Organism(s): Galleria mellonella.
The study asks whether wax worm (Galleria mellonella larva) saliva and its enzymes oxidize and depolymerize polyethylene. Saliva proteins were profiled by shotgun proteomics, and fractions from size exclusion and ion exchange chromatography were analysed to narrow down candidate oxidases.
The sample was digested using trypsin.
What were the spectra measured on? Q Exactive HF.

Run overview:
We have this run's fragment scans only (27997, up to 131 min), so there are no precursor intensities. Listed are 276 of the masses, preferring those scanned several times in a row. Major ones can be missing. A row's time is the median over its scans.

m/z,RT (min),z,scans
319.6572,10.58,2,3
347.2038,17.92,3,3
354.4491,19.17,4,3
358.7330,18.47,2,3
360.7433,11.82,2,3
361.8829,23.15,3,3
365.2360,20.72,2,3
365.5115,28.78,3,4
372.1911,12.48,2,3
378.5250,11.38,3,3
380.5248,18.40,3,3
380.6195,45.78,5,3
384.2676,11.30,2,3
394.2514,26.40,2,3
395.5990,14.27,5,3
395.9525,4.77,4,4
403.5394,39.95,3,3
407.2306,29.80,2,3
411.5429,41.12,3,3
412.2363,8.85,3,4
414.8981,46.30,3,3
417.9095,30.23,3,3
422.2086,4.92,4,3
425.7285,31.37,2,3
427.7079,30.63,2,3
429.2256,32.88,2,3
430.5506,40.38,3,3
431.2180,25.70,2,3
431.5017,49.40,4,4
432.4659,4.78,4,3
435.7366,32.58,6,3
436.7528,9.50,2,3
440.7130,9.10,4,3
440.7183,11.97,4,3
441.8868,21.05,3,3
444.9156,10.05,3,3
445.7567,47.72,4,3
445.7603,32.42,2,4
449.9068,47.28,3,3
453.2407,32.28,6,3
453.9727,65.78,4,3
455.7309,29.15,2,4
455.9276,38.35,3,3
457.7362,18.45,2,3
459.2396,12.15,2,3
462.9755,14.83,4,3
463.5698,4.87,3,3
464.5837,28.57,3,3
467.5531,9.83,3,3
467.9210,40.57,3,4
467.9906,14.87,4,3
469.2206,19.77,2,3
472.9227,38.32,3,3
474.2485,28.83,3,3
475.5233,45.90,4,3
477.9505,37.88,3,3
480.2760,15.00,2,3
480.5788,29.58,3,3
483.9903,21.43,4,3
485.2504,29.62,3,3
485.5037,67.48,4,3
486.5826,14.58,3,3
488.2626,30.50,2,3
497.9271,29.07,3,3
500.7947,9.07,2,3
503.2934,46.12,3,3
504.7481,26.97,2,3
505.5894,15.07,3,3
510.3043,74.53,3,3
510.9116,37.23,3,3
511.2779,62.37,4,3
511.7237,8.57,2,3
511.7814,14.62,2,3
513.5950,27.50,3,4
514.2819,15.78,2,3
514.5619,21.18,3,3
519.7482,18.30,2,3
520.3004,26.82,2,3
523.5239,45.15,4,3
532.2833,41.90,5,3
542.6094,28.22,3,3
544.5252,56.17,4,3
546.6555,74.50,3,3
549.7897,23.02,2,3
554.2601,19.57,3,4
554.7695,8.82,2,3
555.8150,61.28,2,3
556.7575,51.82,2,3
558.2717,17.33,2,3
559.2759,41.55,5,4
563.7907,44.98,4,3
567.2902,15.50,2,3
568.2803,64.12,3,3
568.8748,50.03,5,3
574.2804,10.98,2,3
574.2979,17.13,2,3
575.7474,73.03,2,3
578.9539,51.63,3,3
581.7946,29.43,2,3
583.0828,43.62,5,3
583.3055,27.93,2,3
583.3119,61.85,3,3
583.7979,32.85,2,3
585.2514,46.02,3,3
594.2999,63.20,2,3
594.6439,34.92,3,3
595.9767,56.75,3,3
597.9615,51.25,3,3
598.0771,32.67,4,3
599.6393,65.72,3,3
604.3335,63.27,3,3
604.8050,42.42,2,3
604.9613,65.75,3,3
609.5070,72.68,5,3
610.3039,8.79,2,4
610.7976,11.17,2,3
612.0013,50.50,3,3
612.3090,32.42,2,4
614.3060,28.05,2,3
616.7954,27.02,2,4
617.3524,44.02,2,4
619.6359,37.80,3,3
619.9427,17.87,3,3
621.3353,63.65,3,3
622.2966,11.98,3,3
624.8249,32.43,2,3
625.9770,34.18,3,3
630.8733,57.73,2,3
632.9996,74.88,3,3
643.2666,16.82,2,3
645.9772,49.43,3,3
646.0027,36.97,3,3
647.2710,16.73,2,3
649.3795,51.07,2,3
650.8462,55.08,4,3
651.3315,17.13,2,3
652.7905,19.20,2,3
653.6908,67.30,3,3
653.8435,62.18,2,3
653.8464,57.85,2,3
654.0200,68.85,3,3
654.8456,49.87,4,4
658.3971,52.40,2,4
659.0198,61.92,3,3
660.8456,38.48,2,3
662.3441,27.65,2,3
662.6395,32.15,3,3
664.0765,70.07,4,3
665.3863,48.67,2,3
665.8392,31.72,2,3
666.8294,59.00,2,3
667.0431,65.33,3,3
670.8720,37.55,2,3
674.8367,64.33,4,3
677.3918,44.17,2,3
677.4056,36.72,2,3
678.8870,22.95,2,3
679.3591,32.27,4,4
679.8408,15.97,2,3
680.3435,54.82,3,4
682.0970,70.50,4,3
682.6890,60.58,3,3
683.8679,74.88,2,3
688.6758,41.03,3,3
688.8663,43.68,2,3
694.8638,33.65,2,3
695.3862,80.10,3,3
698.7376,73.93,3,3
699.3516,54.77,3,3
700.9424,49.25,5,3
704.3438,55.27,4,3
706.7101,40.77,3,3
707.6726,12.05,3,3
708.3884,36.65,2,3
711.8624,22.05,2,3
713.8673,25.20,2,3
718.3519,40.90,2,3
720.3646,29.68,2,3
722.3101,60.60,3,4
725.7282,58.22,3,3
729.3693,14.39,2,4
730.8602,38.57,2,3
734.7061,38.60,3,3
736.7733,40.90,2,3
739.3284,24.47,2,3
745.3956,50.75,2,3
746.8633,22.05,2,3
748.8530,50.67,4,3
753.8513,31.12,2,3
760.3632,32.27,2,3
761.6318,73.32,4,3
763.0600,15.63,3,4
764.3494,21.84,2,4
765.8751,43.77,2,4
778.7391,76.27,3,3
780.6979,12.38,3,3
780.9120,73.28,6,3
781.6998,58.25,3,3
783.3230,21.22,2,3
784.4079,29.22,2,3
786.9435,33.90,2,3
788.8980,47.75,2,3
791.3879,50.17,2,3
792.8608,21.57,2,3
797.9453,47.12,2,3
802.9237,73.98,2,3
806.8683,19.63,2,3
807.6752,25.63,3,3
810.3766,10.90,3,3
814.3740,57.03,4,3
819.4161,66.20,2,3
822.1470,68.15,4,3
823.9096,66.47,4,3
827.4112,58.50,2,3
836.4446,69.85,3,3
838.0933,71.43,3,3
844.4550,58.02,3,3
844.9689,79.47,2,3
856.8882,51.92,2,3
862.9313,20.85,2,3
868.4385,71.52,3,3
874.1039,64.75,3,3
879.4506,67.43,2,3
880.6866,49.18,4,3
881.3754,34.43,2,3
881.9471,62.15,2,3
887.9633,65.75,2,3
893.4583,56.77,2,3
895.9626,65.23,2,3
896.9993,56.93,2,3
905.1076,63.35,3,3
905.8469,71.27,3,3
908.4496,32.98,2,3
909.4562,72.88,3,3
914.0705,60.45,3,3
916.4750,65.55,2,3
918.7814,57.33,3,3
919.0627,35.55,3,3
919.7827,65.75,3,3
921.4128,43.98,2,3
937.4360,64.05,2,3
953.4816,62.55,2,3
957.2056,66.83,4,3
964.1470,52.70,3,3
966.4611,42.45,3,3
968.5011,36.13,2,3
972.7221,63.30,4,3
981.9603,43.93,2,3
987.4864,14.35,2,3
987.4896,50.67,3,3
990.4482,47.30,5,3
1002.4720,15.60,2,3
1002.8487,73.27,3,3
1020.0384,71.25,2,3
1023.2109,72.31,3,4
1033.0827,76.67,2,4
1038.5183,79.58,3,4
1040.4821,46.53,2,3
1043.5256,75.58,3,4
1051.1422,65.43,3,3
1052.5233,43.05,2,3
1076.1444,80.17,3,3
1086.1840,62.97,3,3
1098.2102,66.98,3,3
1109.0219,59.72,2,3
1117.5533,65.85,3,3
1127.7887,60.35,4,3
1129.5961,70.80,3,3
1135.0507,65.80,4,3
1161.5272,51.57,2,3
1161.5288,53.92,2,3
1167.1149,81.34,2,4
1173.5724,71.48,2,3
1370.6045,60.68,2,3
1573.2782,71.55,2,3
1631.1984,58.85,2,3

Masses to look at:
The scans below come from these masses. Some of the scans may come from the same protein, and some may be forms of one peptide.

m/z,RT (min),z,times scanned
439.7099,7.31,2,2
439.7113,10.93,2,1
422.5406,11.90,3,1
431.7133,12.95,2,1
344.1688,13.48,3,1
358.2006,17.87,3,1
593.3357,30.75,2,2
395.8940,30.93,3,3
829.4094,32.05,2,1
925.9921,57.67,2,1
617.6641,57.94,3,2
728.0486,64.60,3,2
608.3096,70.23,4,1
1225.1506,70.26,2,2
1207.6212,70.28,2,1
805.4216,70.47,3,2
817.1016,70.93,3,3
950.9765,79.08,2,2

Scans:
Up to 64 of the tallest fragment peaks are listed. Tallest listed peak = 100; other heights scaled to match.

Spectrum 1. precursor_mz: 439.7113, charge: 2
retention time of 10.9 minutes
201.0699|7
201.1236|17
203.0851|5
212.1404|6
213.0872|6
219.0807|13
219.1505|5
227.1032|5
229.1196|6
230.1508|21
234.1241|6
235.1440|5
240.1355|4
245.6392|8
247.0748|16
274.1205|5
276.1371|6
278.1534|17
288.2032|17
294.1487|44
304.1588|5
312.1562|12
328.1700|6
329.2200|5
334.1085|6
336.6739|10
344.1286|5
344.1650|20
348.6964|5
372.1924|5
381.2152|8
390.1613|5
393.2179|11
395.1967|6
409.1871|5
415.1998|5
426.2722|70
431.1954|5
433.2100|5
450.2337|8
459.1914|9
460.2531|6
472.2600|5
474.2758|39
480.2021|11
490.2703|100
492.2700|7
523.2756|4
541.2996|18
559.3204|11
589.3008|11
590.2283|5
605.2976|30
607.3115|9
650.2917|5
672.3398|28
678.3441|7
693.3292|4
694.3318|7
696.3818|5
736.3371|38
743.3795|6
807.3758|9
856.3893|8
Interpreted peaks: 294.1487: y(2) +M(ox)K, 393.2179: y(3) +V, 490.2703: y(4) +P, 245.6392: y(4)^2+, 605.2976: y(5) +D, 736.3371: y(6) +M, 807.3758: y(7) +A, 274.1205: b(3) +AAM, 230.1508: y(2)-CH4SO, 276.1371: y(2)-H2O, 329.2200: y(3)-CH4SO, 426.2722: y(4)-CH4SO, 472.2600: y(4)-H2O, 541.2996: y(5)-CH4SO, 672.3398: y(6)-CH4SO, 743.3795: y(7)-CH4SO, 431.1954: parent-NH3^2+, 312.1562: internal-DPV, 344.1286: internal-MDP, 344.1650: internal-PVM(ox), 459.1914: internal-DPVM(ox)
Proposed sequence: AAMDPVM(ox)K
Confidence: 99%
Other contenders: none in contention

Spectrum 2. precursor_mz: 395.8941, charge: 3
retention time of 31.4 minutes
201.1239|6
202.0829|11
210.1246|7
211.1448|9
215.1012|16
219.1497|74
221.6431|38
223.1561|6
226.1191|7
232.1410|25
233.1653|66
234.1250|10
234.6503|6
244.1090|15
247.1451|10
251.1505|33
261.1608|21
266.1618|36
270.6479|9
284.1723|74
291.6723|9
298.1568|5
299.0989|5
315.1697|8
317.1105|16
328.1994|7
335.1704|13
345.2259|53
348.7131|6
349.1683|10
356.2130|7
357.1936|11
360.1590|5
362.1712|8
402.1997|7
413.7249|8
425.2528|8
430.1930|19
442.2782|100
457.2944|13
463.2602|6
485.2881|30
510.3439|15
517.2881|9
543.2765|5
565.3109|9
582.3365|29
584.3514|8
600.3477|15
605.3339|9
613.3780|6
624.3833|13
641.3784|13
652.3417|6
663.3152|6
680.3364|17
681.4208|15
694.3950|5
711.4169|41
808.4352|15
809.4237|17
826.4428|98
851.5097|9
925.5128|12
Interpreted peaks: 284.1723: y(2) +HK, 510.3439: y(4) +IL, 624.3833: y(5) +N, 711.4169: y(6) +S, 356.2130: y(6)^2+, 826.4428: y(7) +D, 413.7249: y(7)^2+, 925.5128: y(8) +V, 463.2602: y(8)^2+, 261.1608: b(2) +LF, 266.1618: y(2)-H2O, 694.3950: y(6)-NH3, 808.4352: y(7)-H2O, 809.4237: y(7)-NH3, 233.1653: a(2), 299.0989: internal-DSN-H2O, 315.1697: internal-SNI, 317.1105: internal-DSN, 362.1712: internal-FVD, 430.1930: internal-DSNI
Proposed sequence: LFVDSNILHK
Confidence: 99%
Other contenders: none in contention

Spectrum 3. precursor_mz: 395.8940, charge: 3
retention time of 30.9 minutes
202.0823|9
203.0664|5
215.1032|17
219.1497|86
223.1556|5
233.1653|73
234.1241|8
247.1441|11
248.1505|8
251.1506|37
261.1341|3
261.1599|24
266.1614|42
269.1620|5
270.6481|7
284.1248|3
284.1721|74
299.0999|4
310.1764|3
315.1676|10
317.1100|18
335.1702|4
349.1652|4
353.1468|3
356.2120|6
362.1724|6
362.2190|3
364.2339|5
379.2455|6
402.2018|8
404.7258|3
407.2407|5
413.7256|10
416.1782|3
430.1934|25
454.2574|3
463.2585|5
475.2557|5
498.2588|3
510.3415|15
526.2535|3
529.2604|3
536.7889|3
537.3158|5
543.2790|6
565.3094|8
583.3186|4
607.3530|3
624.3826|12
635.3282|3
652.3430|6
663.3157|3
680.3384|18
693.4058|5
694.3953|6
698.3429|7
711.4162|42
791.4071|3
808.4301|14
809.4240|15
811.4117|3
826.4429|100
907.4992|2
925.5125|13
Same precursor as scan 2. The peaks in common include that scan's y(4), y(5), y(6), y(6)^2+, y(7), y(7)^2+, y(8) and y(8)^2+.
Interpreted peaks: 284.1721: y(2) +HK, 510.3415: y(4) +IL, 624.3826: y(5) +N, 711.4162: y(6) +S, 356.2120: y(6)^2+, 826.4429: y(7) +D, 413.7256: y(7)^2+, 925.5125: y(8) +V, 463.2585: y(8)^2+, 536.7889: y(9)^2+ +F, 261.1599: b(2) +LF, 475.2557: b(4) +VD, 266.1614: y(2)-H2O, 379.2455: y(3)-H2O, 607.3530: y(5)-NH3, 693.4058: y(6)-H2O, 694.3953: y(6)-NH3, 808.4301: y(7)-H2O, 809.4240: y(7)-NH3, 907.4992: y(8)-H2O, 454.2574: y(8)-H2O^2+, 233.1653: a(2), 202.0823: internal-SN, 203.0664: internal-DS, 215.1032: internal-VD, 219.1497: internal-FV-CO, 223.1556: internal-LH-CO, 247.1441: internal-FV, 251.1506: internal-LH, 299.0999: internal-DSN-H2O, 315.1676: internal-SNI, 317.1100: internal-DSN, 362.1724: internal-FVD, 364.2339: internal-ILH, 416.1782: internal-VDSN, 430.1934: internal-DSNI
Proposed sequence: LFVDSNILHK
Confidence: 99%
Other contenders: none in contention

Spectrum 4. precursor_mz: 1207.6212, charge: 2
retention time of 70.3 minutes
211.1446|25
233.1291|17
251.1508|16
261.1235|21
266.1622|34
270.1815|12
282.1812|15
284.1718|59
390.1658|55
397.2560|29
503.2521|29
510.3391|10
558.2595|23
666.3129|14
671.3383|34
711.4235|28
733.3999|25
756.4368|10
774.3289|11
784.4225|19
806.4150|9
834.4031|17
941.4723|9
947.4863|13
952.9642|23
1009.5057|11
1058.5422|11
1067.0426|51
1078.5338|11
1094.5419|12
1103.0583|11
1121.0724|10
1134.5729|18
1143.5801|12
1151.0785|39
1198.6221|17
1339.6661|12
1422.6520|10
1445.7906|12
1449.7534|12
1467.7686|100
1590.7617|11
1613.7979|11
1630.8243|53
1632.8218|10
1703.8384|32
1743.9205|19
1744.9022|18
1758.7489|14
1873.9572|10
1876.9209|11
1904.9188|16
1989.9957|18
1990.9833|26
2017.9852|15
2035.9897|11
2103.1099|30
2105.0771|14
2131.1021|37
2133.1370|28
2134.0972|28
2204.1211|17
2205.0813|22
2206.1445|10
Against scan 2, this peptide measures about 1228.57 Da heavier. The peaks in common include that scan's y(2), y(4) and y(6).
Interpreted peaks: 284.1718: y(2) +HK, 397.2560: y(3) +L, 510.3391: y(4) +I, 711.4235: y(6) +SN, 1094.5419: y(9) +FVD(na), 1630.8243: y(13), 1743.9205: y(14) +I, 2035.9897: y(16) +YE, 1067.0426: y(17)^2+ +P, 2204.1211: y(18) +A, 1151.0785: y(19)^2+ +P, 211.1446: b(2) +IP, 282.1812: b(3) +A, 671.3383: b(6) +PYE, 784.4225: b(7) +I, 947.4863: b(8) +Y, 1467.7686: b(12), 1703.8384: b(14) +VD(na), 1904.9188: b(16) +SN, 2017.9852: b(17) +I, 2131.1021: b(18) +L, 1134.5729: b(19)^2+ +H, 266.1622: y(2)-H2O, 1613.7979: y(13)-NH3, 1009.5057: y(16)-H2O^2+, 1058.5422: y(17)-NH3^2+, 1449.7534: b(12)-H2O, 1876.9209: a(16), 1989.9957: a(17), 1198.6221: parent-H2O^2+, 233.1291: internal-PY-CO, 251.1508: internal-LH, 261.1235: internal-PY, 390.1658: internal-PYE, 503.2521: internal-PYEI, 558.2595: internal-PAPYE, 666.3129: internal-PYEIY, 1990.9833: a(17) 13C
Proposed sequence: IPAPYEIYPYLFVDSNILHK, carrying a sodium ion in place of a proton (+21.982 Da) at an undetermined site
Confidence: 90%
Other contenders: none in contention

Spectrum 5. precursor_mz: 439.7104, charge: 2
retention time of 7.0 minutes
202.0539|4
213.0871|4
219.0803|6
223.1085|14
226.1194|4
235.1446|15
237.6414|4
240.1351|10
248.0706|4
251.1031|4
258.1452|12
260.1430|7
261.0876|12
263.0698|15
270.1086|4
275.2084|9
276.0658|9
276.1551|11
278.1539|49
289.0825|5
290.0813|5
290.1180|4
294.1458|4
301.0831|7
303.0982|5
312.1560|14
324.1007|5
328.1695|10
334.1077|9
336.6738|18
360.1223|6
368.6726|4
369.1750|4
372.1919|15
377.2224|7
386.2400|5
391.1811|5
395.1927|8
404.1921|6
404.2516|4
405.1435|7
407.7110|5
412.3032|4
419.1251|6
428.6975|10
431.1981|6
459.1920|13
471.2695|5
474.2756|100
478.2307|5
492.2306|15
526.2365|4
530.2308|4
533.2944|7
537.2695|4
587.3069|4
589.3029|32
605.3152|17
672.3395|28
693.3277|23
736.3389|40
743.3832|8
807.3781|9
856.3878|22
Interpreted peaks: 278.1539: y(2) +MK, 377.2224: y(3) +V, 474.2756: y(4) +P, 237.6414: y(4)^2+, 589.3029: y(5) +D, 736.3389: y(6) +M(ox), 368.6726: y(6)^2+, 807.3781: y(7) +A, 404.1921: y(7)^2+, 290.1180: b(3) +AAM(ox), 405.1435: b(4) +D, 260.1430: y(2)-H2O, 672.3395: y(6)-CH4SO, 336.6738: y(6)-CH4SO^2+, 372.1919: y(7)-CH4SO^2+, 226.1194: b(3)-CH4SO, 537.2695: b(6)-CH4SO, 407.7110: parent-CH4SO^2+, 431.1981: parent-NH3^2+, 312.1560: internal-DPV, 328.1695: internal-PVM, 334.1077: internal-AM(ox)D, 360.1223: internal-M(ox)DP, 459.1920: internal-M(ox)DPV
Proposed sequence: AAM(ox)DPVMK
Confidence: 99%
Other contenders: none in contention

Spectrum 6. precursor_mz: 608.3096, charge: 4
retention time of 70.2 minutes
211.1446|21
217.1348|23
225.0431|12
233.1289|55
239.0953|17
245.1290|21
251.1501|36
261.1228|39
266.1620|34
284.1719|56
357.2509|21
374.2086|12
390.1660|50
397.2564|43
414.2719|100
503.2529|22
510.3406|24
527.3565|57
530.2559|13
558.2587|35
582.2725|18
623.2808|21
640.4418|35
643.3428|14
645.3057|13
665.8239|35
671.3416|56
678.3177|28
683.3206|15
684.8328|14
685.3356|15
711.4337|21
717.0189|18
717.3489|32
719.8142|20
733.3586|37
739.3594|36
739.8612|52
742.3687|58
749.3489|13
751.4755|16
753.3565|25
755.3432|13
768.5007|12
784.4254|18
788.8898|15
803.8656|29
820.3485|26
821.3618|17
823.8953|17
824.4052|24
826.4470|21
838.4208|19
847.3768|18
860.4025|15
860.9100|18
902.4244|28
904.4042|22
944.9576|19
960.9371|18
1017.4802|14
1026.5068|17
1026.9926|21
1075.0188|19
Compared with scan 4, this peptide measures about 15.98 Da heavier. Shared peaks include that scan's b(2), b(6), b(7), y(2), y(3) and y(4). Shifted by that mass, divided by the ion's charge: that scan's y(17)^2+ to 1075.0188.
Interpreted peaks: 284.1719: y(2) +HK, 397.2564: y(3) +L, 510.3406: y(4) +I, 742.3687: y(12)^2+, 823.8953: y(13)^2+ +Y, 944.9576: y(15)^2+ +EI, 1075.0188: y(17)^2+ +PY, 717.0189: y(17)^3+, 211.1446: b(2) +IP, 671.3416: b(6), 784.4254: b(7) +I, 266.1620: y(2)-H2O, 684.8328: y(11)-H2O^2+, 733.3586: y(12)-H2O^2+, 1017.4802: y(16)-H2O^2+, 643.3428: a(6), 374.2086: internal-IYP, 390.1660: internal-PYE, 503.2529: internal-PYEI, 558.2587: internal-PAPYE, 685.3356: y(11)-H2O^2+ 13C, 717.3489: y(17)^3+ 13C
Proposed sequence: IPAPYEIYPYLFVDSNILHK and a calcium ion in place of two protons (+37.947 Da), position not fixed by the fragments
Confidence: 90%
Other contenders: none in contention

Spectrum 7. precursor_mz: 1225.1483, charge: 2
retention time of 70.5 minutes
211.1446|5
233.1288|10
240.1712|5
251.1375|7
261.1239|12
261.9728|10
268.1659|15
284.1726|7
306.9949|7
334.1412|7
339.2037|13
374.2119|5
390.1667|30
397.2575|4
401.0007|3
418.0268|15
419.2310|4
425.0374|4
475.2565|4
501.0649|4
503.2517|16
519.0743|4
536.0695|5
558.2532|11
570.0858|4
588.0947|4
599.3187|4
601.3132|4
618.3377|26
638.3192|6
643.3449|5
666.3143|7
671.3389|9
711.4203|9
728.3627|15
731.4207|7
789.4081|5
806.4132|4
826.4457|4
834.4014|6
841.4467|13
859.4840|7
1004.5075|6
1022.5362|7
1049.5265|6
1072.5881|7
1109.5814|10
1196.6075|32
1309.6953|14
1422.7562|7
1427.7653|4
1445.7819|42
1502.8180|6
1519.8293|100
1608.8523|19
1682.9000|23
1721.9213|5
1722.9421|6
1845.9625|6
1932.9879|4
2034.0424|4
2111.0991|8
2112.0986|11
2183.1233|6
Compared with scan 4, the neutral mass is about 35.05 Da heavier. Shared peaks include scan 4's y(2), y(3) and y(6).
Interpreted peaks: 284.1726: y(2) +HK, 397.2575: y(3) +L, 711.4203: y(6) +SNI, 826.4457: y(7) +D, 1072.5881: y(9) +FV, 1445.7819: y(12) +PYL, 1608.8523: y(13) +Y, 1721.9213: y(14) +I, 2111.0991: y(17) +PYE, 268.1659: b(2) +(cam)-IP, 339.2037: b(3) +A, 599.3187: b(5) +PY, 728.3627: b(6) +E, 841.4467: b(7) +I, 1004.5075: b(8) +Y, 1427.7653: y(12)-H2O, 240.1712: a(2), 390.1667: internal-PYE, 475.2565: internal-LFVD, 503.2517: internal-PYEI, 558.2532: internal-PAPYE, 666.3143: internal-PYEIY, 671.3389: internal-PAPYEI, 2112.0986: y(17) 13C
Proposed sequence: (cam)-IPAPYEIYPYLFVDSNILHK
Confidence: 70%
Other contenders: none in contention

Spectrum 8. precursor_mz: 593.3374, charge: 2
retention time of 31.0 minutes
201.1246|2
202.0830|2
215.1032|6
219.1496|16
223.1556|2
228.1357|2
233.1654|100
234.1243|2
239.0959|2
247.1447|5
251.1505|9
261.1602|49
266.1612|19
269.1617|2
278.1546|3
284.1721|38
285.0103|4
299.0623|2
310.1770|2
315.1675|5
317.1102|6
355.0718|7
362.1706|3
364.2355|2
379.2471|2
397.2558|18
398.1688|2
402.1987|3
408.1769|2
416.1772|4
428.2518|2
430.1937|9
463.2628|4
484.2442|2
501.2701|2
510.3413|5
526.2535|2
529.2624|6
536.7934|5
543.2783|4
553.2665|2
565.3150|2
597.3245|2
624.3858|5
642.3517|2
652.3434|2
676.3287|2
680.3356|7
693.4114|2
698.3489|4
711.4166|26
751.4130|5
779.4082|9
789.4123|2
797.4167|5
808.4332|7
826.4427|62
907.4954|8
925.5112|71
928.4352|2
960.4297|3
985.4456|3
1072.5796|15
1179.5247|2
Same neutral mass as scan 3, at another charge and at about the same time. The peaks in common include scan 3's y(2), y(4), y(5), y(6), y(7), y(8), y(8)^2+ and y(9)^2+.
Interpreted peaks: 284.1721: y(2) +HK, 397.2558: y(3) +L, 510.3413: y(4) +I, 624.3858: y(5) +N, 711.4166: y(6) +S, 826.4427: y(7) +D, 925.5112: y(8) +V, 463.2628: y(8)^2+, 1072.5796: y(9) +F, 536.7934: y(9)^2+, 261.1602: b(2) +LF, 676.3287: b(6), 789.4123: b(7) +I, 266.1612: y(2)-H2O, 379.2471: y(3)-H2O, 693.4114: y(6)-H2O, 808.4332: y(7)-H2O, 907.4954: y(8)-H2O, 233.1654: a(2), 202.0830: internal-SN, 215.1032: internal-VD, 219.1496: internal-FV-CO, 223.1556: internal-LH-CO, 228.1357: internal-NI, 247.1447: internal-FV, 251.1505: internal-LH, 315.1675: internal-SNI, 317.1102: internal-DSN, 362.1706: internal-FVD, 364.2355: internal-ILH, 416.1772: internal-VDSN, 428.2518: internal-SNIL, 430.1937: internal-DSNI
Proposed sequence: LFVDSNILHK
Confidence: 99%
Other contenders: none in contention

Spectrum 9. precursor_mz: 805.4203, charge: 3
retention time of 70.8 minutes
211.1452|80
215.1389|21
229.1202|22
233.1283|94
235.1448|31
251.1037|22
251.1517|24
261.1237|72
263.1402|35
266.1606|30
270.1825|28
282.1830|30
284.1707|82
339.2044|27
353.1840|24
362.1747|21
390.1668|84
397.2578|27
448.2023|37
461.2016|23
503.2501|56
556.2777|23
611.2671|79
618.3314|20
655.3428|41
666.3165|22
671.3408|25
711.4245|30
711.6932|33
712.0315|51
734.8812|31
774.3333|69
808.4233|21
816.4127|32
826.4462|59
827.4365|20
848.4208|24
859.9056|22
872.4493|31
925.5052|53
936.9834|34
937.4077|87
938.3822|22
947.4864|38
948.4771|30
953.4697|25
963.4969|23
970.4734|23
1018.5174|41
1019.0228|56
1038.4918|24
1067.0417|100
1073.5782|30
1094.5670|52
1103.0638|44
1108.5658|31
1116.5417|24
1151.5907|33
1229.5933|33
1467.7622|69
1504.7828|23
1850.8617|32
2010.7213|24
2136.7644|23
Same neutral mass as scan 4, in a different charge state and at about the same time. Recurring here: that scan's b(3), b(6), b(8), b(12), y(2), y(3), y(6) and y(17)^2+.
Interpreted peaks: 284.1707: y(2) +HK, 397.2578: y(3) +L, 711.4245: y(6) +SNI, 848.4208: y(7) +D(na), 1094.5670: y(9) +FV, 936.9834: y(15)^2+, 1018.5174: y(16)^2+ +Y, 1067.0417: y(17)^2+ +P, 711.6932: y(17)^3+, 211.1452: b(2) +IP, 282.1830: b(3) +A, 671.3408: b(6) +PYE, 947.4864: b(8) +IY, 1467.7622: b(12), 266.1606: y(2)-H2O, 390.1668: internal-PYE, 461.2016: internal-APYE, 503.2501: internal-PYEI, 666.3165: internal-PYEIY, 712.0315: y(17)^3+ 13C, 1019.0228: y(16)^2+ 13C
Proposed sequence: IPAPYEIYPYLFVDSNILHK and a sodium ion in place of a proton (+21.982 Da), position not fixed by the fragments
Confidence: 90%
Other contenders: none in contention

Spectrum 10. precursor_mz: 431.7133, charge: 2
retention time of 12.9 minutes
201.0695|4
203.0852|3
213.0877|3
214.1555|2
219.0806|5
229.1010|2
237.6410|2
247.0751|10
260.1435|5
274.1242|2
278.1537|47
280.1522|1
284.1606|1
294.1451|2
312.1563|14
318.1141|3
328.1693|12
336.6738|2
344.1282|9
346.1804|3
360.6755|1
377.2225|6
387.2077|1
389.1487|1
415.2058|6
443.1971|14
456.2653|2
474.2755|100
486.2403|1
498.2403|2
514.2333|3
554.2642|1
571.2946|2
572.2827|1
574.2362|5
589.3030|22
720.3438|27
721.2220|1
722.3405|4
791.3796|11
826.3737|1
Relative to scan 5, this peptide measures about 15.99 Da lighter. The peaks in common include scan 5's y(2), y(3), y(4), y(4)^2+ and y(5). Shifted by that mass, divided by the ion's charge: scan 5's b(3) to 274.1242, b(4) to 389.1487, y(6) to 720.3438, y(6)^2+ to 360.6755, y(7) to 791.3796.
Interpreted peaks: 278.1537: y(2) +MK, 377.2225: y(3) +V, 474.2755: y(4) +P, 237.6410: y(4)^2+, 589.3030: y(5) +D, 720.3438: y(6) +M, 360.6755: y(6)^2+, 791.3796: y(7) +A, 274.1242: b(3) +AAM, 389.1487: b(4) +D, 260.1435: y(2)-H2O, 456.2653: y(4)-H2O, 571.2946: y(5)-H2O, 203.0852: internal-AM, 213.0877: internal-DP, 219.0806: internal-MD-CO, 247.0751: internal-MD, 312.1563: internal-DPV, 318.1141: internal-AMD, 328.1693: internal-PVM, 344.1282: internal-MDP, 443.1971: internal-MDPV
Proposed sequence: AAMDPVMK
Confidence: 99%
Other contenders: none in contention

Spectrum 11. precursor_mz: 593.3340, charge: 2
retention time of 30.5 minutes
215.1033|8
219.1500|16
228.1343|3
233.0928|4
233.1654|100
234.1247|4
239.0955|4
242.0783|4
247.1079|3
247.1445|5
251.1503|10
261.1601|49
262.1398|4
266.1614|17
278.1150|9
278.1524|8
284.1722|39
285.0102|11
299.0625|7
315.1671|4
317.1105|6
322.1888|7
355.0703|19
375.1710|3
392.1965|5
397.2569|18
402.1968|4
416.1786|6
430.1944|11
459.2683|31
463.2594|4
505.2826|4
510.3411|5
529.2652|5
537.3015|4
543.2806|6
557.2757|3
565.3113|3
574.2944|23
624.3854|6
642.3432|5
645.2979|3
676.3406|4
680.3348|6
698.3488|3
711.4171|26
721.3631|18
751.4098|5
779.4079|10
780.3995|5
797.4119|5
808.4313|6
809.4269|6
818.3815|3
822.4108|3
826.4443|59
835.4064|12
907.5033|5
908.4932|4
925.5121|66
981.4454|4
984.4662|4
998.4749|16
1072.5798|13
The same neutral mass as scan 3, at another charge and at about the same time. Recurring here: that scan's b(2), y(2), y(4), y(5), y(6), y(7), y(8) and y(8)^2+.
Interpreted peaks: 284.1722: y(2) +HK, 397.2569: y(3) +L, 510.3411: y(4) +I, 624.3854: y(5) +N, 711.4171: y(6) +S, 826.4443: y(7) +D, 925.5121: y(8) +V, 463.2594: y(8)^2+, 1072.5798: y(9) +F, 261.1601: b(2) +LF, 266.1614: y(2)-H2O, 808.4313: y(7)-H2O, 907.5033: y(8)-H2O, 908.4932: y(8)-NH3, 233.1654: a(2), 215.1033: internal-VD, 219.1500: internal-FV-CO, 228.1343: internal-NI, 247.1445: internal-FV, 251.1503: internal-LH, 315.1671: internal-SNI, 317.1105: internal-DSN, 416.1786: internal-VDSN, 430.1944: internal-DSNI
Proposed sequence: LFVDSNILHK
Confidence: 99%
Other contenders: none in contention

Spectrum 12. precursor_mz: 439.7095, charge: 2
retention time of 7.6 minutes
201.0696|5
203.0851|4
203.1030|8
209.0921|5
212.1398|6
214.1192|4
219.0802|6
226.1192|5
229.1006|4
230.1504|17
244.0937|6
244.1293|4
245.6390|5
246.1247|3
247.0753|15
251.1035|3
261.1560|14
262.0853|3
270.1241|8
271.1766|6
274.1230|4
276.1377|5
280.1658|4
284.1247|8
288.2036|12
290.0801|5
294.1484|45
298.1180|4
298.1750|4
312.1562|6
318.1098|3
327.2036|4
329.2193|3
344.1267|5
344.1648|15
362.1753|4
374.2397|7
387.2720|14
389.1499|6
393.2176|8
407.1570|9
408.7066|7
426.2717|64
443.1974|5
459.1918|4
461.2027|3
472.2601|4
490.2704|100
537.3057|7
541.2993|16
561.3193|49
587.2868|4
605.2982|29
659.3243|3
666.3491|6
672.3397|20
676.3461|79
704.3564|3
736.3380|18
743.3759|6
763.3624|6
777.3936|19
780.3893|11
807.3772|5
Same precursor as scan 1, but 3 min earlier. The peaks in common include scan 1's b(3), y(2), y(3), y(4), y(4)^2+, y(5), y(6) and y(7).
Interpreted peaks: 294.1484: y(2) +M(ox)K, 393.2176: y(3) +V, 490.2704: y(4) +P, 245.6390: y(4)^2+, 605.2982: y(5) +D, 736.3380: y(6) +M, 807.3772: y(7) +A, 274.1230: b(3) +AAM, 389.1499: b(4) +D, 230.1504: y(2)-CH4SO, 276.1377: y(2)-H2O, 329.2193: y(3)-CH4SO, 426.2717: y(4)-CH4SO, 472.2601: y(4)-H2O, 541.2993: y(5)-CH4SO, 587.2868: y(5)-H2O, 672.3397: y(6)-CH4SO, 743.3759: y(7)-CH4SO, 246.1247: a(3), 312.1562: internal-DPV, 318.1098: internal-AMD, 344.1267: internal-MDP, 344.1648: internal-PVM(ox), 443.1974: internal-MDPV, 459.1918: internal-DPVM(ox)
Proposed sequence: AAMDPVM(ox)K
Confidence: 99%
Other contenders: none in contention

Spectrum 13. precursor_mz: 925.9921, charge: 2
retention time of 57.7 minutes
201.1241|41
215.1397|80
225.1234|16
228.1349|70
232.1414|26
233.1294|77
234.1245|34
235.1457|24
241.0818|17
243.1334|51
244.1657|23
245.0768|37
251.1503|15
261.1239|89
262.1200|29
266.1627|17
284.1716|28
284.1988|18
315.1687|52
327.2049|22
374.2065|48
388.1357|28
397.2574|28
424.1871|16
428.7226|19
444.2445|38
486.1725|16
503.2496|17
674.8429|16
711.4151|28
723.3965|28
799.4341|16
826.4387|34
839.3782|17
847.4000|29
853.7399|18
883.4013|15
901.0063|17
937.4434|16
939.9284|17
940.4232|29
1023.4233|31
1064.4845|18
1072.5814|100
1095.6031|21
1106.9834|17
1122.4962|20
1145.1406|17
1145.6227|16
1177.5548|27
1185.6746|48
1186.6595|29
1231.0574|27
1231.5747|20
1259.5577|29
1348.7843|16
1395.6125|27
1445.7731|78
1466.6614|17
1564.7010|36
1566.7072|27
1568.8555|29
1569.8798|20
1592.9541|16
Compared with scan 2, this peptide measures about 665.31 Da heavier. The peaks in common include that scan's y(2), y(6) and y(7).
Interpreted peaks: 284.1716: y(2) +HK, 397.2574: y(3) +L, 711.4151: y(6) +SNI, 826.4387: y(7) +D, 1072.5814: y(9) +FV, 1185.6746: y(10) +L, 1445.7731: y(12) +PY, 723.3965: y(12)^2+, 243.1334: b(2) +EI, 503.2496: b(4) +YP, 266.1627: y(2)-H2O, 225.1234: b(2)-H2O, 215.1397: a(2), 315.1687: internal-SNI, 374.2065: internal-IYP, 424.1871: internal-YPY
Proposed sequence: EIYPYLFVDSNILHK
Confidence: 99%
Other contenders: none in contention

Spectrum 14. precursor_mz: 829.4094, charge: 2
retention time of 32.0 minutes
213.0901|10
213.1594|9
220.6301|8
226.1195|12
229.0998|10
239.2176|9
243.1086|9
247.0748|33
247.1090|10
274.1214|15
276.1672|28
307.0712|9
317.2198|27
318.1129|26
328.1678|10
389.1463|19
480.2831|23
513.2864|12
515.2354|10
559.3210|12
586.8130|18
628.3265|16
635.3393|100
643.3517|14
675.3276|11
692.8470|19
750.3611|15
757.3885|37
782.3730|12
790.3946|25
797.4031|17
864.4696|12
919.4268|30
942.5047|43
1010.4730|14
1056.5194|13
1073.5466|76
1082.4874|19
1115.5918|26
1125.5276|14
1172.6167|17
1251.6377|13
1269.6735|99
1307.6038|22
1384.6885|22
Relative to scan 10, this peptide measures about 795.39 Da heavier. Shared peaks include that scan's b(3) and b(4). Moved by the same mass, divided by the ion's charge: that scan's y(2) to 1073.5466 (y(8) here), y(3) to 1172.6167 (y(9) here), y(4) to 1269.6735 (y(10) here), y(4)^2+ to 635.3393 (y(10)^2+ here), y(5) to 1384.6885 (y(11) here).
Interpreted peaks: 317.2198: y(3) +GIK, 480.2831: y(4) +Y, 643.3517: y(5) +Y, 757.3885: y(6) +N, 942.5047: y(7) +K(cam), 1073.5466: y(8) +M, 1172.6167: y(9) +V, 586.8130: y(9)^2+, 1269.6735: y(10) +P, 635.3393: y(10)^2+, 1384.6885: y(11) +D, 692.8470: y(11)^2+, 274.1214: b(3) +AAM, 389.1463: b(4) +D, 1056.5194: y(8)-NH3, 247.0748: internal-MD, 318.1129: internal-AMD, 328.1678: internal-PVM, 513.2864: internal-PVMK(cam), 790.3946: internal-PVMK(cam)NY
Proposed sequence: AAMDPVMK(cam)NYYGIK
Confidence: 75%
Other contenders: none in contention

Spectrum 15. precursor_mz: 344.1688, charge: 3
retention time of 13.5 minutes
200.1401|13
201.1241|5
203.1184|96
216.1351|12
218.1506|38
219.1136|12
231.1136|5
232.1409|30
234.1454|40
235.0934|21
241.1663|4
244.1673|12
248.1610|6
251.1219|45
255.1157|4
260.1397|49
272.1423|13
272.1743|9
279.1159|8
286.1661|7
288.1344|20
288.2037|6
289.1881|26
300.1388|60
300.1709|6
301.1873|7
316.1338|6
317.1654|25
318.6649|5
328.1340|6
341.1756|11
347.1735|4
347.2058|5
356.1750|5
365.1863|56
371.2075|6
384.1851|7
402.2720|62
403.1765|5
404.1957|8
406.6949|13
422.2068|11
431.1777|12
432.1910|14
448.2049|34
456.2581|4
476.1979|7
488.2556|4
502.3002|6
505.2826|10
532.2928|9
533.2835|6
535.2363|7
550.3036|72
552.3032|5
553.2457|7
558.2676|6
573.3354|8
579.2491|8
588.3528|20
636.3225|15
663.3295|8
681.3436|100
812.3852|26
Interpreted peaks: 234.1454: y(2) +SK, 365.1863: y(3) +M, 550.3036: y(4) +K(cam), 681.3436: y(5) +M, 341.1756: y(5)^2+, 812.3852: y(6) +M, 406.6949: y(6)^2+, 219.1136: b(2) +AF, 216.1351: y(2)-H2O, 347.1735: y(3)-H2O, 532.2928: y(4)-H2O, 663.3295: y(5)-H2O, 404.1957: internal-K(cam)MS, 448.2049: internal-MMK(cam), 535.2363: internal-MK(cam)MS, 579.2491: internal-MMK(cam)M
Proposed sequence: AFMMK(cam)MSK
Confidence: 70%
Other contenders: AFMMKM(cam)SK, probability 5%
Same sequence; the site is what is uncertain.

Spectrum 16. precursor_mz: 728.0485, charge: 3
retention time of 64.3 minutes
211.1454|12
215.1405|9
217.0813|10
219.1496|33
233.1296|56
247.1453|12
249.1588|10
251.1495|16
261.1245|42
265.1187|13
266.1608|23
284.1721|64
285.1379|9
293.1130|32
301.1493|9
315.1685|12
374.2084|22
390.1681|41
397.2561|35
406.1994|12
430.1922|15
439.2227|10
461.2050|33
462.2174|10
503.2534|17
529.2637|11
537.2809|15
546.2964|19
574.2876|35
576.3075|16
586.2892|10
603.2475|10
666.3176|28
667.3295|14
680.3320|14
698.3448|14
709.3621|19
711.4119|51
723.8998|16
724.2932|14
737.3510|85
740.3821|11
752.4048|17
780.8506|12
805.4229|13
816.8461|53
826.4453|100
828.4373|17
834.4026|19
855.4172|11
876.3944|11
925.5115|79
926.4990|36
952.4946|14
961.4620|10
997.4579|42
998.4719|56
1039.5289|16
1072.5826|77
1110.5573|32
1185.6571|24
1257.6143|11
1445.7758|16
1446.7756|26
Compared with scan 13, the neutral mass is about 331.15 Da heavier. Recurring here: that scan's y(2), y(3), y(6), y(7), y(9), y(10) and y(12). Moved by the same mass: scan 13's b(2) to 574.2876 (b(5) here), b(4) to 834.4026 (b(7) here).
Interpreted peaks: 284.1721: y(2) +HK, 397.2561: y(3) +L, 711.4119: y(6) +SNI, 826.4453: y(7) +D, 925.5115: y(8) +V, 1072.5826: y(9) +F, 1185.6571: y(10) +L, 1445.7758: y(12) +PY, 461.2050: b(4), 574.2876: b(5) +I, 737.3510: b(6) +Y, 834.4026: b(7) +P, 997.4579: b(8) +Y, 1110.5573: b(9) +L, 1257.6143: b(10) +F, 266.1608: y(2)-H2O, 546.2964: a(5), 219.1496: internal-FV-CO, 233.1296: internal-PY-CO, 247.1453: internal-FV, 251.1495: internal-LH, 261.1245: internal-PY, 265.1187: internal-YE-CO, 293.1130: internal-YE, 315.1685: internal-SNI, 374.2084: internal-IYP, 390.1681: internal-PYE, 406.1994: internal-YEI, 430.1922: internal-DSNI, 503.2534: internal-PYEI, 666.3176: internal-PYEIY, 1446.7756: y(12) 13C
Proposed sequence: APYEIYPYLFVDSNILHK
Confidence: 98%
Other contenders: none in contention

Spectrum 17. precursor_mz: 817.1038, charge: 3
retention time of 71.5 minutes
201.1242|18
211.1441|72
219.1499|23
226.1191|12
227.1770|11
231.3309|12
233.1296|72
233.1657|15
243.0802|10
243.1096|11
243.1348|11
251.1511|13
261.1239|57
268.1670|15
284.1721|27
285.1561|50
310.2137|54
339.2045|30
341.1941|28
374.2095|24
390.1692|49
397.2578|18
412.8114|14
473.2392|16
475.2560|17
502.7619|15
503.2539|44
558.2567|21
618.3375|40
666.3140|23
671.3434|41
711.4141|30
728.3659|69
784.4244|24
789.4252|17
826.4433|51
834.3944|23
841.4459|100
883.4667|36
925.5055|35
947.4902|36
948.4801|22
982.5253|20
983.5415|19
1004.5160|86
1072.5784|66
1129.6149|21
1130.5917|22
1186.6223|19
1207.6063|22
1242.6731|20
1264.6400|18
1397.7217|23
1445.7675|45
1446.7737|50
Compared with scan 9, this peptide measures about 35.05 Da heavier. Recurring here: scan 9's y(2), y(3) and y(6).
Interpreted peaks: 284.1721: y(2) +HK, 397.2578: y(3) +L, 711.4141: y(6) +SNI, 826.4433: y(7) +D, 925.5055: y(8) +V, 1072.5784: y(9) +F, 1445.7675: y(12) +PYL, 268.1670: b(2) +(cam)-IP, 339.2045: b(3) +A, 728.3659: b(6) +PYE, 841.4459: b(7) +I, 1004.5160: b(8) +Y, 1264.6400: b(10) +PY, 374.2095: internal-IYP, 390.1692: internal-PYE, 475.2560: internal-LFVD, 503.2539: internal-PYEI, 558.2567: internal-PAPYE, 666.3140: internal-PYEIY, 671.3434: internal-PAPYEI, 1446.7737: y(12) 13C
Proposed sequence: (cam)-IPAPYEIYPYLFVDSNILHK
Confidence: 60%
Other contenders: IPAPYE(cam)IYPYLFVDSNILHK, probability 5%
Same sequence; the site is what is uncertain.

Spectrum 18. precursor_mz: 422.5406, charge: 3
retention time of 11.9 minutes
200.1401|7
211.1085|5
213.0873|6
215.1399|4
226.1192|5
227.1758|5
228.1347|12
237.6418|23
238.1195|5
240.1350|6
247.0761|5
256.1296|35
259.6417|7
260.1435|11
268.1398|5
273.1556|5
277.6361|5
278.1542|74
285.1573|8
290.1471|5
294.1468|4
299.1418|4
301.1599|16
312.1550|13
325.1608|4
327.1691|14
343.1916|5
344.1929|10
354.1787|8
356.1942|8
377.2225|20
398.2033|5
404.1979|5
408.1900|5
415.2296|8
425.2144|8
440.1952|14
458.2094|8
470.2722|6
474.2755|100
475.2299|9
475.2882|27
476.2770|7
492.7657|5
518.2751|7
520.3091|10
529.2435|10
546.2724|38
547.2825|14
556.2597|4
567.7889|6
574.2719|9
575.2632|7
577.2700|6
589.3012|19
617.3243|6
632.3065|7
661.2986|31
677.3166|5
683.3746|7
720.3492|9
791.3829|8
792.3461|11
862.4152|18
Compared with scan 10, the neutral mass is about 403.19 Da heavier. The peaks in common include that scan's y(2), y(3), y(4), y(4)^2+, y(5), y(6) and y(7). Shifted by that mass: that scan's b(3) to 677.3166 (b(6) here), b(4) to 792.3461 (b(7) here).
Interpreted peaks: 278.1542: y(2) +MK, 377.2225: y(3) +V, 474.2755: y(4) +P, 237.6418: y(4)^2+, 589.3012: y(5) +D, 720.3492: y(6) +M, 791.3829: y(7) +A, 862.4152: y(8) +A, 567.7889: y(10)^2+ +SK(cam), 404.1979: b(3) +MSK(cam), 475.2299: b(4) +A, 238.1195: b(4)^2+, 546.2724: b(5) +A, 677.3166: b(6) +M, 792.3461: b(7) +D, 260.1435: y(2)-H2O, 458.2094: b(4)-NH3, 529.2435: b(5)-NH3, 518.2751: a(5), 213.0873: internal-DP, 247.0761: internal-MD, 273.1556: internal-SK(cam), 312.1550: internal-DPV, 344.1929: internal-SK(cam)A, 415.2296: internal-SK(cam)AA
Proposed sequence: MSK(cam)AAMDPVMK
Confidence: 60%
Other contenders: (cam)-MSKAAMDPVMK, probability 10%
Same sequence; the site is what is uncertain.

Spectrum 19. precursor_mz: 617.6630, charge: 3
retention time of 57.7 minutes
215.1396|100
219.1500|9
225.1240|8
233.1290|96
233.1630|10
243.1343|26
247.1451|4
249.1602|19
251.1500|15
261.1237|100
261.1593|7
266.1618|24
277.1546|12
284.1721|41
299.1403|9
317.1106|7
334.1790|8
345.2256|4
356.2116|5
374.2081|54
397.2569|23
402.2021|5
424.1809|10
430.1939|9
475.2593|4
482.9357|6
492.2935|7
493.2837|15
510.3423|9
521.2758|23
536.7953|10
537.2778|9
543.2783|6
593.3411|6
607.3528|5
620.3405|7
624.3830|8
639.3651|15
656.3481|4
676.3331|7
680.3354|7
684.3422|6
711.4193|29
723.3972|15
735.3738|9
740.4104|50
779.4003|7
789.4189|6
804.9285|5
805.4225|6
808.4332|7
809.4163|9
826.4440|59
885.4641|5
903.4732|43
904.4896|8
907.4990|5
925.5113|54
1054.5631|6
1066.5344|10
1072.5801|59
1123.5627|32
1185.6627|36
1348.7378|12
Same neutral mass as scan 13, in a different charge state and at about the same time. The peaks in common include that scan's b(2), y(2), y(3), y(6), y(7), y(9), y(10) and y(12)^2+.
Interpreted peaks: 284.1721: y(2) +HK, 397.2569: y(3) +L, 510.3423: y(4) +I, 624.3830: y(5) +N, 711.4193: y(6) +S, 356.2116: y(6)^2+, 826.4440: y(7) +D, 925.5113: y(8) +V, 1072.5801: y(9) +F, 536.7953: y(9)^2+, 1185.6627: y(10) +L, 593.3411: y(10)^2+, 1348.7378: y(11) +Y, 723.3972: y(12)^2+ +P, 804.9285: y(13)^2+ +Y, 243.1343: b(2) +EI, 779.4003: b(6), 266.1618: y(2)-H2O, 607.3528: y(5)-NH3, 808.4332: y(7)-H2O, 809.4163: y(7)-NH3, 907.4990: y(8)-H2O, 1054.5631: y(9)-H2O, 225.1240: b(2)-H2O, 215.1396: a(2), 219.1500: internal-FV-CO, 233.1290: internal-YP-CO, 247.1451: internal-FV, 249.1602: internal-IY-CO, 251.1500: internal-LH, 261.1237: internal-YP, 261.1593: internal-LF, 277.1546: internal-IY, 317.1106: internal-DSN, 374.2081: internal-IYP, 430.1939: internal-DSNI, 475.2593: internal-LFVD, 521.2758: internal-PYLF, 735.3738: internal-PYLFVD
Proposed sequence: EIYPYLFVDSNILHK
Confidence: 99%
Other contenders: none in contention

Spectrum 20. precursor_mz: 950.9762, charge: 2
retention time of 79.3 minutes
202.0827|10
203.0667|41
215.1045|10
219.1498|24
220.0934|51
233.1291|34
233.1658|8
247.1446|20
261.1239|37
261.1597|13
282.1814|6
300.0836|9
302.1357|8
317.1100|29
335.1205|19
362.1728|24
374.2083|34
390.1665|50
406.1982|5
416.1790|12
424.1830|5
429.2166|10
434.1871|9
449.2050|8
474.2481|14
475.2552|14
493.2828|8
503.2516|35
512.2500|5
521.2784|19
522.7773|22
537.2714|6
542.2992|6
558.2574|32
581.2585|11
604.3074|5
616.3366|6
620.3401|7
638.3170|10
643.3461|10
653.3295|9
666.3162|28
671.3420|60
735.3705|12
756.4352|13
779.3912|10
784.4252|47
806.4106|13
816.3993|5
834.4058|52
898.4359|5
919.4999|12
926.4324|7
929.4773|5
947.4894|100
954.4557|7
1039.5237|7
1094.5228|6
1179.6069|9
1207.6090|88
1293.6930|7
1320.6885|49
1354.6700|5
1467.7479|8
Relative to scan 4, this peptide measures about 513.29 Da lighter. Shared peaks include that scan's b(3), b(6), b(7), b(8) and b(12). Shifted by that mass: that scan's y(9) to 581.2585 (y(5) here).
Interpreted peaks: 220.0934: y(2) +SN, 335.1205: y(3) +D, 434.1871: y(4) +V, 581.2585: y(5) +F, 954.4557: y(8) +PYL, 282.1814: b(3) +IPA, 542.2992: b(5) +PY, 671.3420: b(6) +E, 784.4252: b(7) +I, 947.4894: b(8) +Y, 1207.6090: b(10) +PY, 1320.6885: b(11) +L, 1467.7479: b(12) +F, 202.0827: y(2)-H2O, 203.0667: y(2)-NH3, 317.1100: y(3)-H2O, 416.1790: y(4)-H2O, 653.3295: b(6)-H2O, 929.4773: b(8)-H2O, 643.3461: a(6), 756.4352: a(7), 919.4999: a(8), 1179.6069: a(10), 215.1045: internal-VD, 219.1498: internal-FV-CO, 233.1291: internal-PY-CO, 233.1658: internal-LF-CO, 247.1446: internal-FV, 261.1239: internal-PY, 261.1597: internal-LF, 302.1357: internal-VDS, 362.1728: internal-FVD, 374.2083: internal-IYP, 390.1665: internal-PYE, 406.1982: internal-YEI, 429.2166: internal-PAPY, 449.2050: internal-FVDS, 475.2552: internal-LFVD, 503.2516: internal-PYEI, 521.2784: internal-PYLF, 537.2714: internal-IYPY, 558.2574: internal-PAPYE, 666.3162: internal-PYEIY, 735.3705: internal-PYLFVD
Proposed sequence: IPAPYEIYPYLFVDSN
Confidence: 98%
Other contenders: none in contention

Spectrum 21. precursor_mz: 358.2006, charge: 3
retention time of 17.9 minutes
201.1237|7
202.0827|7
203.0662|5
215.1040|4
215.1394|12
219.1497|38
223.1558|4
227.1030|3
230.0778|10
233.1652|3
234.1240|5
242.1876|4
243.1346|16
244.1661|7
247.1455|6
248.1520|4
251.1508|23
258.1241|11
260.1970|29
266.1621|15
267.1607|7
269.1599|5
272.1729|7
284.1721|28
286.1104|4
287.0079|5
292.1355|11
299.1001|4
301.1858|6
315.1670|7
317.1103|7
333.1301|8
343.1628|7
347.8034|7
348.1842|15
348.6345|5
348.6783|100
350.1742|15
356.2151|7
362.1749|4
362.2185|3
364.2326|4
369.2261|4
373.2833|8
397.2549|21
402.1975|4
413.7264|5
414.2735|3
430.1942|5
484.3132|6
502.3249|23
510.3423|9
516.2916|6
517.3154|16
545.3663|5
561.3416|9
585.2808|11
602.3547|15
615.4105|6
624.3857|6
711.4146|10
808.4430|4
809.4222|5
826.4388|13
Relative to scan 11, the neutral mass is about 113.07 Da lighter. Recurring here: scan 11's y(2), y(3), y(4), y(5), y(6) and y(7).
Interpreted peaks: 284.1721: y(2) +HK, 397.2549: y(3) +L, 510.3423: y(4) +I, 624.3857: y(5) +N, 711.4146: y(6) +S, 356.2151: y(6)^2+, 826.4388: y(7) +D, 413.7264: y(7)^2+, 247.1455: b(2) +FV, 362.1749: b(3) +D, 266.1621: y(2)-H2O, 808.4430: y(7)-H2O, 809.4222: y(7)-NH3, 219.1497: a(2), 299.1001: internal-DSN-H2O, 315.1670: internal-SNI, 317.1103: internal-DSN, 430.1942: internal-DSNI
Proposed sequence: FVDSNILHK
Confidence: 99%
Other contenders: none in contention

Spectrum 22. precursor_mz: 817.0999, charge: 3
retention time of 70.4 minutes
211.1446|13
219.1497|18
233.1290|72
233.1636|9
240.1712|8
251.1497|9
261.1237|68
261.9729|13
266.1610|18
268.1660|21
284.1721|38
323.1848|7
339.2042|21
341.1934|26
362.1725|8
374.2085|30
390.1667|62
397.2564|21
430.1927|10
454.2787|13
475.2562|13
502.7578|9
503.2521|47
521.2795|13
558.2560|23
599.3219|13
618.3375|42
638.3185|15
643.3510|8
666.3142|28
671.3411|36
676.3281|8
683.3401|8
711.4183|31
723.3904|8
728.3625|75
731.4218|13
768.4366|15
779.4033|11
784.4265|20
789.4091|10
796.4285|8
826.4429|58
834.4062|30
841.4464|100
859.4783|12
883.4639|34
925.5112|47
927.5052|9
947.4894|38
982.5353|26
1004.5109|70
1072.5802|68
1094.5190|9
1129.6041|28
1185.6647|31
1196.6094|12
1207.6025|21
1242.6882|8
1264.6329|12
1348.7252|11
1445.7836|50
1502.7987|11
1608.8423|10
Against scan 9, the neutral mass is about 35.04 Da heavier. Shared peaks include scan 9's y(2), y(3) and y(6).
Interpreted peaks: 284.1721: y(2) +HK, 397.2564: y(3) +L, 711.4183: y(6) +SNI, 826.4429: y(7) +D, 925.5112: y(8) +V, 1072.5802: y(9) +F, 1185.6647: y(10) +L, 1348.7252: y(11) +Y, 1445.7836: y(12) +P, 723.3904: y(12)^2+, 1608.8423: y(13) +Y, 268.1660: b(2) +(cam)-IP, 339.2042: b(3) +A, 599.3219: b(5) +PY, 728.3625: b(6) +E, 841.4464: b(7) +I, 1004.5109: b(8) +Y, 1264.6329: b(10) +PY, 266.1610: y(2)-H2O, 240.1712: a(2), 233.1290: internal-PY-CO, 251.1497: internal-LH, 261.1237: internal-PY, 362.1725: internal-FVD, 374.2085: internal-IYP, 390.1667: internal-PYE, 430.1927: internal-DSNI, 475.2562: internal-LFVD, 503.2521: internal-PYEI, 521.2795: internal-PYLF, 558.2560: internal-PAPYE, 666.3142: internal-PYEIY, 671.3411: internal-PAPYEI
Proposed sequence: (cam)-IPAPYEIYPYLFVDSNILHK
Confidence: 70%
Other contenders: none in contention

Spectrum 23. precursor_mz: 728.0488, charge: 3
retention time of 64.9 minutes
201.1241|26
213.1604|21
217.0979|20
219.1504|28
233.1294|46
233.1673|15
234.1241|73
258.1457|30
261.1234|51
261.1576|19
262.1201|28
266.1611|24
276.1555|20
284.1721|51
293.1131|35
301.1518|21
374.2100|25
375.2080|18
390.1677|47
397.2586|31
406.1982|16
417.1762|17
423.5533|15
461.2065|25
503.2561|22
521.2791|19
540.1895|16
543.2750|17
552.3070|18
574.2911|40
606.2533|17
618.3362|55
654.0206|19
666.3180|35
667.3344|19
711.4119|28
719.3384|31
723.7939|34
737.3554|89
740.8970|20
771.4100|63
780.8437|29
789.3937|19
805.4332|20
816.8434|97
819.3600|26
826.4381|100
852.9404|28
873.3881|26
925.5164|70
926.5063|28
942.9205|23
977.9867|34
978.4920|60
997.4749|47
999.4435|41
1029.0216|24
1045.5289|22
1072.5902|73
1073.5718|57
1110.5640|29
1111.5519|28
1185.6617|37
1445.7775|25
The same precursor as scan 16. The peaks in common include scan 16's y(2), y(3), y(6), y(7), y(8), y(9), y(10) and y(12).
Interpreted peaks: 284.1721: y(2) +HK, 397.2586: y(3) +L, 711.4119: y(6) +SNI, 826.4381: y(7) +D, 925.5164: y(8) +V, 1072.5902: y(9) +F, 1185.6617: y(10) +L, 1445.7775: y(12) +PY, 461.2065: b(4), 574.2911: b(5) +I, 737.3554: b(6) +Y, 997.4749: b(8) +PY, 1110.5640: b(9) +L, 266.1611: y(2)-H2O, 852.9404: y(14)-NH3^2+, 719.3384: b(6)-H2O, 374.2100: internal-IYP, 390.1677: internal-PYE, 406.1982: internal-YEI, 503.2561: internal-PYEI, 521.2791: internal-PYLF, 666.3180: internal-PYEIY
Proposed sequence: APYEIYPYLFVDSNILHK
Confidence: 98%
Other contenders: none in contention

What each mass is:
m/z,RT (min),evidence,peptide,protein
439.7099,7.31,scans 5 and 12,AAM(ox)DPVMK,Basic juvenile hormone-suppressible protein 1 (A0A6J1WF64)
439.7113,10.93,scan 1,AAMDPVM(ox)K,Basic juvenile hormone-suppressible protein 1 (A0A6J1WF64)
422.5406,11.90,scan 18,MSK(cam)AAMDPVMK (uncertain),"Basic juvenile hormone-suppressible protein 1 (A0A6J1WF64), if the peptide is right"
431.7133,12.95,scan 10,AAMDPVMK,Basic juvenile hormone-suppressible protein 1 (A0A6J1WF64)
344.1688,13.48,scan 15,AFMMK(cam)MSK (uncertain),"Basic juvenile hormone-suppressible protein 1 (A0A6J1WF64), if the peptide is right"
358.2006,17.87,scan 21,FVDSNILHK,Basic juvenile hormone-suppressible protein 1 (A0A6J1WF64)
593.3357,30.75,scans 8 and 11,LFVDSNILHK,Basic juvenile hormone-suppressible protein 1 (A0A6J1WF64)
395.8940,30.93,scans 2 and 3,LFVDSNILHK,Basic juvenile hormone-suppressible protein 1 (A0A6J1WF64)
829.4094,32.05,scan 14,AAMDPVMK(cam)NYYGIK (uncertain),"Basic juvenile hormone-suppressible protein 1 (A0A6J1WF64), if the peptide is right"
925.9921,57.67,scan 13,EIYPYLFVDSNILHK,Basic juvenile hormone-suppressible protein 1 (A0A6J1WF64)
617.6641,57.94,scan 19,EIYPYLFVDSNILHK,Basic juvenile hormone-suppressible protein 1 (A0A6J1WF64)
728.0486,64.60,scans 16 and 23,APYEIYPYLFVDSNILHK,Basic juvenile hormone-suppressible protein 1 (A0A6J1WF64)
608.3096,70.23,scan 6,"IPAPYEIYPYLFVDSNILHK, carrying a calcium ion in place of two protons (+37.947 Da) at an undetermined site",Basic juvenile hormone-suppressible protein 1 (A0A6J1WF64)
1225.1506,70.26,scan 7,(cam)-IPAPYEIYPYLFVDSNILHK (uncertain),"Basic juvenile hormone-suppressible protein 1 (A0A6J1WF64), if the peptide is right"
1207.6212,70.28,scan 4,IPAPYEIYPYLFVDSNILHK with a sodium ion in place of a proton (+21.982 Da); the site is not settled,Basic juvenile hormone-suppressible protein 1 (A0A6J1WF64)
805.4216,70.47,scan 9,IPAPYEIYPYLFVDSNILHK with a sodium ion in place of a proton (+21.982 Da); the site is not settled,Basic juvenile hormone-suppressible protein 1 (A0A6J1WF64)
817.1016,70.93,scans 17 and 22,(cam)-IPAPYEIYPYLFVDSNILHK (uncertain),"Basic juvenile hormone-suppressible protein 1 (A0A6J1WF64), if the peptide is right"
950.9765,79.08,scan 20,IPAPYEIYPYLFVDSN,Basic juvenile hormone-suppressible protein 1 (A0A6J1WF64)

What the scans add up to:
- Scans 1, 2, 3, 4, 5, 6, 8, 9, 10, 11, 12, 13, 16, 19, 20, 21 and 23: 7 peptides of Basic juvenile hormone-suppressible protein 1 (LOC113509921, A0A6J1WF64). These scans cover residues 166-185 and 194-201 of its 752 residues. Scans 7, 14, 15, 17, 18 and 22 may belong here too.